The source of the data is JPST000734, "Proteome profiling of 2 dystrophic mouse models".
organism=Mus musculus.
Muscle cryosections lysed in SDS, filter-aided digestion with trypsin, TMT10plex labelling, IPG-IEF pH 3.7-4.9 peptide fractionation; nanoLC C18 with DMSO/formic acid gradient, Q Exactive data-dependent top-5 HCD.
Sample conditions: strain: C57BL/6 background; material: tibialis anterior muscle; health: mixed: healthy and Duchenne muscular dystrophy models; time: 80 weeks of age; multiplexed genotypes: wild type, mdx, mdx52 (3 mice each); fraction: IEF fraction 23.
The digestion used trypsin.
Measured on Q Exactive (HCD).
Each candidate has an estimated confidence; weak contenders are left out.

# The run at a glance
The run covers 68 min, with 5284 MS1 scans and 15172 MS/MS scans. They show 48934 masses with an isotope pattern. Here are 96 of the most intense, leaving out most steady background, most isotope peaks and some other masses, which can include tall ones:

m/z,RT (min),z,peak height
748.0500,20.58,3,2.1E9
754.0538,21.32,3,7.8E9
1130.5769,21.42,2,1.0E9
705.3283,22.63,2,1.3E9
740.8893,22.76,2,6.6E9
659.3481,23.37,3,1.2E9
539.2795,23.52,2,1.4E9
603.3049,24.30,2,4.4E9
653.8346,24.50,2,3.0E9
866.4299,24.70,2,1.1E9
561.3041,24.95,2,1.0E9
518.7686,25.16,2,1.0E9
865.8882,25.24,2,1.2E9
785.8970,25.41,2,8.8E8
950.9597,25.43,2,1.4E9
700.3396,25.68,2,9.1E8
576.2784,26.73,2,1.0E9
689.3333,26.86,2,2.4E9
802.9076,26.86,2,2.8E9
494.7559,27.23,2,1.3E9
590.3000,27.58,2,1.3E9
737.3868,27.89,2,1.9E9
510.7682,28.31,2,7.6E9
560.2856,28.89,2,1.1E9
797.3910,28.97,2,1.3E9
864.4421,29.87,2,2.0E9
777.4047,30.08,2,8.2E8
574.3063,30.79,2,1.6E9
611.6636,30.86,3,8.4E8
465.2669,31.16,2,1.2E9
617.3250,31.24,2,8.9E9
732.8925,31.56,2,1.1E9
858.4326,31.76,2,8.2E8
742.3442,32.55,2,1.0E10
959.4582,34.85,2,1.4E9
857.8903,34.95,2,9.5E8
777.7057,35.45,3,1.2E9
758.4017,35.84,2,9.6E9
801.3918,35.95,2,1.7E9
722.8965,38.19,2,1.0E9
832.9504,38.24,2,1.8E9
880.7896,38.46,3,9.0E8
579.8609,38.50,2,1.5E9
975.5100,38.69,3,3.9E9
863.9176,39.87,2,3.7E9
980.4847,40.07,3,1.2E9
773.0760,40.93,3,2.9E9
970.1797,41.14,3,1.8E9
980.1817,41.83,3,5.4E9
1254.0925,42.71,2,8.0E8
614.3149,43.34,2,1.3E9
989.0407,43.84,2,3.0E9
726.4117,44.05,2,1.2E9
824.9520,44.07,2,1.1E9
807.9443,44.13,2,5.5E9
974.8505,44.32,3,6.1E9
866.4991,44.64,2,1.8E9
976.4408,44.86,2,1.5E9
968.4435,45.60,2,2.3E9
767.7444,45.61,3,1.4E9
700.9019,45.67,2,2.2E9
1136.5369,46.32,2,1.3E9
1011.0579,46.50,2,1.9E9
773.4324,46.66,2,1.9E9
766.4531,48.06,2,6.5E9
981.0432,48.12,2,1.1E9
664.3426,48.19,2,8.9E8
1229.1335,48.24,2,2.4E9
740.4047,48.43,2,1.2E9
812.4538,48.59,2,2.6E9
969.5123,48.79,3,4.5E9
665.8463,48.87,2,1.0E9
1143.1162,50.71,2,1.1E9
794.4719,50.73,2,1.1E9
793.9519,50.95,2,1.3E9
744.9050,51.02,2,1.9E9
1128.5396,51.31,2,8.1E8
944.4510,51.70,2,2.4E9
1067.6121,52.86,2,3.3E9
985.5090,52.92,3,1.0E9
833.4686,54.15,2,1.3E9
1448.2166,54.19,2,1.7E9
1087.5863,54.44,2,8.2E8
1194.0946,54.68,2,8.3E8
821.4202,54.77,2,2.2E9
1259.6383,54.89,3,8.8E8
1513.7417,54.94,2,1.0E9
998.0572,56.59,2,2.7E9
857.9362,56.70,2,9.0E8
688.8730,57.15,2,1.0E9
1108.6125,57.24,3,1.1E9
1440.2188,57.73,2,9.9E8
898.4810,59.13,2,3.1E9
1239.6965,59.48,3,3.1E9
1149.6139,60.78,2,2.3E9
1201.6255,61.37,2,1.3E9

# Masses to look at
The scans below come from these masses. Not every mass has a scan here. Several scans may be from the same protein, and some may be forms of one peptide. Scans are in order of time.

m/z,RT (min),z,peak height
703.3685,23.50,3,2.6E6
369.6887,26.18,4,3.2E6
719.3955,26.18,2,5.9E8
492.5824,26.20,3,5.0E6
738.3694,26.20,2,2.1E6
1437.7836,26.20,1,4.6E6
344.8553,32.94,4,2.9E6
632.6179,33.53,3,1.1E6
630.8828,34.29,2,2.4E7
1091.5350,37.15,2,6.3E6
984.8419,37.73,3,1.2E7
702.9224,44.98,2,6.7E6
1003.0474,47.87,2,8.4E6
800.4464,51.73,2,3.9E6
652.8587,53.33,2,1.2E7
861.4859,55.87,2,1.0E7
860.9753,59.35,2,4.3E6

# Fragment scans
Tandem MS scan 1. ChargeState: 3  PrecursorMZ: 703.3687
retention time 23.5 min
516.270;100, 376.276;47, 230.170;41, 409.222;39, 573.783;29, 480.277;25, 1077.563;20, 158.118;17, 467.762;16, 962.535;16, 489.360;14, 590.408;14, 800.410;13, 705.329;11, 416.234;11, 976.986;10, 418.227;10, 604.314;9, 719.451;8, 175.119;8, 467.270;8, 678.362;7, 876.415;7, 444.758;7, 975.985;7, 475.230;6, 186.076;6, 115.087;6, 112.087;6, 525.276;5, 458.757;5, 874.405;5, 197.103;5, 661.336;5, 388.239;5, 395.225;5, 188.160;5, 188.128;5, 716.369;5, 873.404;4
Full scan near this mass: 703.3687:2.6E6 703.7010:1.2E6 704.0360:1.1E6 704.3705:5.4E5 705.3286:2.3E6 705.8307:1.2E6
Hits:
1) [+229.1629]-GETSGRVDDNEETIK[+229.1629] [99%]
From: Adenylate kinase isoenzyme 1 (Ak1, Q9R0Y5)
Peak labels:
R-17 immonium: 112.087
cleaved tag: 230.170
y1: 376.276
a2: 388.239
b6^2+: 409.222
b2: 416.234
b7^2+: 458.757
y2: 489.360
b8^2+: 516.270
b9^2+: 573.783
y3: 590.408
b4: 604.314
b5: 661.336
y4: 719.451
b6-17: 800.410
y6: 962.535
y7: 1077.563

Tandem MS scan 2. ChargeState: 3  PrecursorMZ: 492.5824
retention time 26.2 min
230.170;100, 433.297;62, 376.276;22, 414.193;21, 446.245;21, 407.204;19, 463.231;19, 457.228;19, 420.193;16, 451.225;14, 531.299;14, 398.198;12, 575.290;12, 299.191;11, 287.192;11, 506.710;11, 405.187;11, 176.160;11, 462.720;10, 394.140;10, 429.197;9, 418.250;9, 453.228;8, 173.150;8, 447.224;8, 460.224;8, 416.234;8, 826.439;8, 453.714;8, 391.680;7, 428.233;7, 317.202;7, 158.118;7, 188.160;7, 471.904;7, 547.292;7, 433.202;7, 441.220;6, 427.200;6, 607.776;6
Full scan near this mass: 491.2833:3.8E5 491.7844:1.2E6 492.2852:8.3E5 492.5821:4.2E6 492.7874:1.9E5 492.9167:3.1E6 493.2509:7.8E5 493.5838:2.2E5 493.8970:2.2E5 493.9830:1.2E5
Hits:
1) [+229.1629]-SEETTIDGK[+229.1629] with a calcium ion in place of two protons (+37.947 Da); the site is not settled [90%]
From: Triadin (Trdn, E9Q9K5)
Peak labels:
cleaved tag: 230.170
b1: 317.202
y1: 376.276
a2: 418.250
b2-18: 428.233
y2: 433.297
b2: 446.245
y6^2+: 451.225
a3: 547.292
b3: 575.290

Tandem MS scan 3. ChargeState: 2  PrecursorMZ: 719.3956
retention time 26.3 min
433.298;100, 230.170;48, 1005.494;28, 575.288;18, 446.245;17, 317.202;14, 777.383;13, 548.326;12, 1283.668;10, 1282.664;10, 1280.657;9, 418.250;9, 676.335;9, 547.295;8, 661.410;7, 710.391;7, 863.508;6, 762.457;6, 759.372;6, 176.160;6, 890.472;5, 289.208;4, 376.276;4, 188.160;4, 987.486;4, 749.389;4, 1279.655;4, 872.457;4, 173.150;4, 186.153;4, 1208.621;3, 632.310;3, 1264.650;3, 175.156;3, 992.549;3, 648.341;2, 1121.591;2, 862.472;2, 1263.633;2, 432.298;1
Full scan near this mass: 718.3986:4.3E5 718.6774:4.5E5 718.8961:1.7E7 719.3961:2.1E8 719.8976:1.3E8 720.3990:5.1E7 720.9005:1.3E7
Compared with scan 2, the neutral mass is about 37.95 Da lighter. Recurring here: scan 2's b1, b2, b3, y1 and y2.
Hits:
1) [+229.1629]-SEETTIDGK[+229.1629] [99%]
From: Triadin (Trdn, E9Q9K5)
Peak labels:
cleaved tag: 230.170
a1: 289.208
b1: 317.202
y1: 376.276
a2: 418.250
y2: 433.298
b2: 446.245
a3: 547.295
y3: 548.326
b3: 575.288
a4: 648.341
y4: 661.410
b4: 676.335
prec-18^2+: 710.391
a5: 749.389
b5-18: 759.372
y5: 762.457
b5: 777.383
a6: 862.472
y6: 863.508
b6-18: 872.457
b6: 890.472
b7-18: 987.486
y7: 992.549
b7: 1005.494
y8: 1121.591

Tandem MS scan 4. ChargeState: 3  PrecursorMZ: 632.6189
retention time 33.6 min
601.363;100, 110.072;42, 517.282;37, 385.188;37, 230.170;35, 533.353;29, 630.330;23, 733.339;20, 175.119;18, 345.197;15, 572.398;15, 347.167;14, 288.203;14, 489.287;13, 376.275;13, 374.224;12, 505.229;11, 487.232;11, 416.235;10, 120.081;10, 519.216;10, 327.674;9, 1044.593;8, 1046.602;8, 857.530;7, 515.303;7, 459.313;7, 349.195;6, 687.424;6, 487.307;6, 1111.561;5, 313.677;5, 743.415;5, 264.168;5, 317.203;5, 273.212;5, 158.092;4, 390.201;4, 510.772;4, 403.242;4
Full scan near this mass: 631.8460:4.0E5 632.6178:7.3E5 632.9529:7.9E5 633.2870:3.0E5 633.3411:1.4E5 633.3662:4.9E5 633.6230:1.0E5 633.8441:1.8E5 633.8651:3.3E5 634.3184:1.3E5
Hits:
1) [+229.1629]-SGE[+14.0157]HDFGAAFDGDGDR [90%]
From: Phosphoglucomutase-1 (Pgm1, Q9D0F9)
Peak labels:
H immonium: 110.072
F immonium: 120.081
y1-17: 158.092
y1: 175.119
cleaved tag: 230.170
b1: 317.203
b4^2+: 327.674
y3: 347.167
b2: 374.224
b5^2+: 385.188
b7^2+: 487.232
a3: 489.287
b3: 517.282
y5: 519.216

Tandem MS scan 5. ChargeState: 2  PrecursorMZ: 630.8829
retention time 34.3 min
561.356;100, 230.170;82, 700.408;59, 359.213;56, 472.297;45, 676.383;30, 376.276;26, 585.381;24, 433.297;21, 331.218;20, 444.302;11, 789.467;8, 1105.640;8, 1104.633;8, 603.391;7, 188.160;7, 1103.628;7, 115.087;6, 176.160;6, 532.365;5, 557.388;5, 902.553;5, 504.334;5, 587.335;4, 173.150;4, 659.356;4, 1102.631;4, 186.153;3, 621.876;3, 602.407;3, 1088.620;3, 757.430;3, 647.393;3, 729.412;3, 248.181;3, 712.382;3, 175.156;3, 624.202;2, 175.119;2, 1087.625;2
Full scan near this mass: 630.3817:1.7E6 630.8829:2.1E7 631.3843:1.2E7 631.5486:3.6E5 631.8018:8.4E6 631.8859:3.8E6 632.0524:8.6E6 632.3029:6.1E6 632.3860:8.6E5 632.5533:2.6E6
Hits:
1) [+229.1629]-ELK[+100.0160]AGGK[+229.1629] [75%]
2) [+229.1629]-ELK[+100.0160]GAGK[+229.1629] [15%]
The order of two neighbouring residues is in doubt.
From: ATP-binding cassette sub-family F member 1 (Abcf1, Q6P542), if the peptide is right
Peak labels (first sequence):
cleaved tag: 230.170
a1: 331.218
b1: 359.213
y1: 376.276
y2: 433.297
a2: 444.302
b2: 472.297
y4: 561.356
prec-18^2+: 621.876
b3: 700.408
y5: 789.467
y6: 902.553

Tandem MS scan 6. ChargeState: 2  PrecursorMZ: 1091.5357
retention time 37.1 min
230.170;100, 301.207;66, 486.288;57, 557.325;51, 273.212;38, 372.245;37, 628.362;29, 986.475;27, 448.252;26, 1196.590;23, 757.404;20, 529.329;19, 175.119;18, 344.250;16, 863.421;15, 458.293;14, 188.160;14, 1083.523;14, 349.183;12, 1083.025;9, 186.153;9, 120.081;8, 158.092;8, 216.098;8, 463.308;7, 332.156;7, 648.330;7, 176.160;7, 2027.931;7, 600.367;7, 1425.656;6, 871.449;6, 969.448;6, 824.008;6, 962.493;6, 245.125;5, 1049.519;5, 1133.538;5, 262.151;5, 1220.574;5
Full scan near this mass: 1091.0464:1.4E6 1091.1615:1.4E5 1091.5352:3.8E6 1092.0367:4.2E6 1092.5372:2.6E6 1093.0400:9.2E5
Hits:
1) [+229.1629]-AANAAENDFSVSQAEVSSR [99%]
From: ATP-binding cassette sub-family F member 1 (Abcf1, Q6P542)
Peak labels:
F immonium: 120.081
y1-17: 158.092
y1: 175.119
internal SQ: 216.098
cleaved tag: 230.170
y2-17: 245.125
y2: 262.151
a1: 273.212
b1: 301.207
y3-17: 332.156
a2: 344.250
y3: 349.183
b2: 372.245
y4: 448.252
a3: 458.293
b3: 486.288
a4: 529.329
b4: 557.325
a5: 600.367
b5: 628.362
y6: 648.330
b6: 757.404
y8: 863.421
b7: 871.449
y9: 962.493
b8-17: 969.448
b8: 986.475
y10: 1049.519
prec-17^2+: 1083.025
prec-17^2+ 13C: 1083.523
b9: 1133.538
y11: 1196.590
b10: 1220.574
y13: 1425.656

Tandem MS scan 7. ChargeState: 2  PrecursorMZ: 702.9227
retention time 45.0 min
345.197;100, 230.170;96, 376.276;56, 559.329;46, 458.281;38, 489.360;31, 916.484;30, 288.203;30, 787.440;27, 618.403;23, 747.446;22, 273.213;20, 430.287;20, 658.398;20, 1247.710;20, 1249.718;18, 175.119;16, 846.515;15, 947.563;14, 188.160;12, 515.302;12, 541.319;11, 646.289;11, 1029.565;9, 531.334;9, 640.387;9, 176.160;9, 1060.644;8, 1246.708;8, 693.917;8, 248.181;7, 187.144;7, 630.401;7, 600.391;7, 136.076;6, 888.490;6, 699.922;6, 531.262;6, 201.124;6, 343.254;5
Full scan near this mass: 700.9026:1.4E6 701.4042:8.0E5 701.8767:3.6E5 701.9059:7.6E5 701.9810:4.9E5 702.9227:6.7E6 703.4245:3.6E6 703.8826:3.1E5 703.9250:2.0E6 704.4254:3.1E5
Hits:
1) [+229.1629]-DLTVEELK[+229.1629] [99%]
From: Ubiquitin-conjugating enzyme E2 variant 3 (Uevld, Q3U1V6)
Peak labels:
internal TV: 201.124
cleaved tag: 230.170
b1: 345.197
y1: 376.276
a2: 430.287
b2: 458.281
y2: 489.360
a3: 531.334
b3-18: 541.319
b3: 559.329
y3-18: 600.391
y3: 618.403
a4: 630.401
b4-18: 640.387
b4: 658.398
prec-18^2+: 693.917
y4: 747.446
b5: 787.440
y5: 846.515
a6: 888.490
b6: 916.484
y6: 947.563
b7: 1029.565
y7: 1060.644

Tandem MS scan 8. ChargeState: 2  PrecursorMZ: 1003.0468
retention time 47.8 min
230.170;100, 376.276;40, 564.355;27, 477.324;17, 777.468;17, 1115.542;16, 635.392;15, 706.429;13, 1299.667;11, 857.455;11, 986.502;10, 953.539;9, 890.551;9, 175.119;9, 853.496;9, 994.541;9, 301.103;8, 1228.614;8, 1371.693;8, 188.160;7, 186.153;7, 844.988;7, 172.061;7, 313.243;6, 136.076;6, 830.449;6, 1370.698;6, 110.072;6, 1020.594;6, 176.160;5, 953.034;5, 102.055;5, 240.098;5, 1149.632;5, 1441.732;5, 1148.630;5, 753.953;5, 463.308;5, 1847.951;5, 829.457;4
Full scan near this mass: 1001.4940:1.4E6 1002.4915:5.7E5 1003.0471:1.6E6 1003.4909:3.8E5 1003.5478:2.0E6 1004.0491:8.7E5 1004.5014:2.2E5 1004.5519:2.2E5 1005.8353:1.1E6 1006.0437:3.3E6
Hits:
1) [+229.1629]-AEQAK[+100.0160]EEIAAASTK[+229.1629] [90%]
From: Triadin (Trdn, E9Q9K5)
Peak labels:
E immonium: 102.055
cleaved tag: 230.170
y1: 376.276
y2: 477.324
y3: 564.355
y4: 635.392
y5: 706.429
y6: 777.468
a5: 829.457
b5: 857.455
y7: 890.551
b6: 986.502
prec-17^2+: 994.541
b7: 1115.542
y9: 1148.630
y9 13C: 1149.632
b8: 1228.614
b9: 1299.667
b10: 1370.698
b10 13C: 1371.693
b11: 1441.732

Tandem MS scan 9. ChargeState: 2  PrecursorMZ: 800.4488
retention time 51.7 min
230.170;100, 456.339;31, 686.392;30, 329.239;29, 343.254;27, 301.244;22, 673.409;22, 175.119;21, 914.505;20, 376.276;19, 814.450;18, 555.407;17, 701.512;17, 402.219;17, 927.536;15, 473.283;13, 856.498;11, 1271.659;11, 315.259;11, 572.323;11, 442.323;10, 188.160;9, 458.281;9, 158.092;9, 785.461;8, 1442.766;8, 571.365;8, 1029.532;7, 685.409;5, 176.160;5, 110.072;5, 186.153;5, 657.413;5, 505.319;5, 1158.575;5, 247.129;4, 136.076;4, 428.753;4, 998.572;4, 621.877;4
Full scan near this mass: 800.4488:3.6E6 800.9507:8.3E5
Hits:
1) [+229.1629]-VLEDVAAAEQGLR [99%]
From: Death-associated protein kinase 3 (Dapk3, O54784)
Peak labels:
y1-17: 158.092
y1: 175.119
cleaved tag: 230.170
a1: 301.244
b1: 329.239
b2: 442.323
y4: 473.283
b3: 571.365
b4: 686.392
b5: 785.461
b6: 856.498
y9: 914.505
b7: 927.536
b8: 998.572
y10: 1029.532
y11: 1158.575
y12: 1271.659

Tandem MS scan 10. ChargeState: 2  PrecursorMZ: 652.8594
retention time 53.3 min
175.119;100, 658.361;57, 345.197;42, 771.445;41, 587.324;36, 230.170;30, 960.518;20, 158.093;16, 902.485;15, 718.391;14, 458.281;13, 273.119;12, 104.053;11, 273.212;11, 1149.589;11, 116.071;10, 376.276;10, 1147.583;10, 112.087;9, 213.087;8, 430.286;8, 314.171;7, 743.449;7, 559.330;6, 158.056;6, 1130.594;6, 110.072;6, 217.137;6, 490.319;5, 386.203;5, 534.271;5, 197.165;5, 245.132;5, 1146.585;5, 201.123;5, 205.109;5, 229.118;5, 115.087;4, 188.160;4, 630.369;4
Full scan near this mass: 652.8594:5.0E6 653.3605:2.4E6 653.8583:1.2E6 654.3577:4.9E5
Hits:
1) [+229.1629]-DLEALMLDR [99%]
From: Phosphoglucomutase-1 (Pgm1, Q9D0F9)
Peak labels:
M immonium: 104.053
R-17 immonium: 112.087
y1-17: 158.093
y1: 175.119
internal LD-28: 201.123
internal LM-28: 217.137
internal LD: 229.118
cleaved tag: 230.170
internal LM: 245.132
y2-17: 273.119
internal LEA: 314.171
b1: 345.197
y3-17: 386.203
a2: 430.286
b2: 458.281
y4: 534.271
a3: 559.330
b3: 587.324
a4: 630.369
b4: 658.361
y6: 718.391
a5: 743.449
b5: 771.445
b6: 902.485
y8: 960.518
b8: 1130.594

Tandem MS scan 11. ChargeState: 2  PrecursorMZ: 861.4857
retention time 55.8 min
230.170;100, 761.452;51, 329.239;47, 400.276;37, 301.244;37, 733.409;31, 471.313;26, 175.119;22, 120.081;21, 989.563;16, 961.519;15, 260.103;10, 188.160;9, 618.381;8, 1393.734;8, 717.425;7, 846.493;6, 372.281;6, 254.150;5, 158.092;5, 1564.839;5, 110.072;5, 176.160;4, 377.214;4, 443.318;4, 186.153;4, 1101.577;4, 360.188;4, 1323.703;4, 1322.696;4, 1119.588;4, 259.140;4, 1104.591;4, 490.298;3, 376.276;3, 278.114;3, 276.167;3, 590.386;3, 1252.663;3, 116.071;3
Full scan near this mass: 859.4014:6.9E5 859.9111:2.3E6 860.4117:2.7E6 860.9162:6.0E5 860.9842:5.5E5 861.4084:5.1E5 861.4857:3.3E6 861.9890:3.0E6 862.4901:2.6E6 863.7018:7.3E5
Hits:
1) [+229.1629]-VAAFDLDGTLITTR [99%]
From: Bifunctional polynucleotide phosphatase/kinase (Pnkp, Q9JLV6)
Peak labels:
F immonium: 120.081
y1-17: 158.092
y1: 175.119
cleaved tag: 230.170
y2-17: 259.140
y2: 276.167
a1: 301.244
b1: 329.239
y3-17: 360.188
a2: 372.281
y3: 377.214
b2: 400.276
a3: 443.318
b3: 471.313
y4: 490.298
a4: 590.386
b4: 618.381
b5: 733.409
y7: 761.452
b6: 846.493
b7: 961.519
y9: 989.563
b9-18: 1101.577
y10: 1104.591
b9: 1119.588
y12: 1322.696
y12 13C: 1323.703
y13: 1393.734

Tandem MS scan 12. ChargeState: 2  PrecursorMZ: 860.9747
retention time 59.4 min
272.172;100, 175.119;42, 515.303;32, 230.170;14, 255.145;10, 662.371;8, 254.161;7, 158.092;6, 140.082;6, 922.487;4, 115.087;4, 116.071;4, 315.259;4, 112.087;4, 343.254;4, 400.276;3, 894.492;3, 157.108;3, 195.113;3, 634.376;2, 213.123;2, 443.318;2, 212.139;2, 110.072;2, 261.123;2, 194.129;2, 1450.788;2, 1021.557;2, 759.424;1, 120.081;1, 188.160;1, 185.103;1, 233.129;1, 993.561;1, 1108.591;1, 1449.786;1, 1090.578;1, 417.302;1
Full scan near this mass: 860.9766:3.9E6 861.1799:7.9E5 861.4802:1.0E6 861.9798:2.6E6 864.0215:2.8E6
Hits:
1) [+229.1629]-LGDFPYVSILDPR [99%]
From: UBX domain-containing protein 7 (Ubxn7, Q6P5G6)
Peak labels:
R-17 immonium: 112.087
F immonium: 120.081
y1-18: 157.108
y1-17: 158.092
y1: 175.119
cleaved tag: 230.170
internal PY-28: 233.129
y2-18: 254.161
y2-17: 255.145
internal PY: 261.123
y2: 272.172
a1: 315.259
b1: 343.254
b2: 400.276
b3: 515.303
a4: 634.376
b4: 662.371
b5: 759.424
a6: 894.492
b6: 922.487
a7: 993.561
b7: 1021.557
b8-18: 1090.578
b8: 1108.591
b11: 1449.786
b11 13C: 1450.788

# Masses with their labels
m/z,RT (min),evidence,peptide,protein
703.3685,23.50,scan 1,[+229.1629]-GETSGRVDDNEETIK[+229.1629],Ak1
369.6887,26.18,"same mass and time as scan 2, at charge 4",[+229.1629]-SEETTIDGK[+229.1629] with a calcium ion in place of two protons (+37.947 Da) (unlocalised),Trdn
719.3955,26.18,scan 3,[+229.1629]-SEETTIDGK[+229.1629],Trdn
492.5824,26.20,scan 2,[+229.1629]-SEETTIDGK[+229.1629] with a calcium ion in place of two protons (+37.947 Da); the site is not settled,Trdn
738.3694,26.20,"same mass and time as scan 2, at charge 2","[+229.1629]-SEETTIDGK[+229.1629] plus a calcium ion in place of two protons (+37.947 Da), site not determined",Trdn
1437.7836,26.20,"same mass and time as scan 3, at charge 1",[+229.1629]-SEETTIDGK[+229.1629],Trdn
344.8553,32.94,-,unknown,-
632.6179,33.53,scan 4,[+229.1629]-SGE[+14.0157]HDFGAAFDGDGDR,Pgm1
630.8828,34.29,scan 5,[+229.1629]-ELK[+100.0160]AGGK[+229.1629] (uncertain),"Abcf1, if the peptide is right"
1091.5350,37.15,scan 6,[+229.1629]-AANAAENDFSVSQAEVSSR,Abcf1
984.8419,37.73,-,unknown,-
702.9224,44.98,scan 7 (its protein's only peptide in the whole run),[+229.1629]-DLTVEELK[+229.1629],Uevld (rests on one peptide)
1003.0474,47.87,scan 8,[+229.1629]-AEQAK[+100.0160]EEIAAASTK[+229.1629],Trdn
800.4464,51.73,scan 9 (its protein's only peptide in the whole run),[+229.1629]-VLEDVAAAEQGLR,Dapk3 (rests on one peptide)
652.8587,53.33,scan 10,[+229.1629]-DLEALMLDR,Pgm1
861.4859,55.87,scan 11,[+229.1629]-VAAFDLDGTLITTR,Pnkp
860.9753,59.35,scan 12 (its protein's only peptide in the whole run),[+229.1629]-LGDFPYVSILDPR,Ubxn7 (rests on one peptide)

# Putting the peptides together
- Scans 2, 3 and 8: 2 peptides of Triadin (Trdn, E9Q9K5). These scans cover residues 335-343 and 420-433 of its 693 residues.
- Scans 4 and 10: 2 peptides of Phosphoglucomutase-1 (Pgm1, Q9D0F9). These scans cover residues 278-293 and 444-452 of its 562 residues.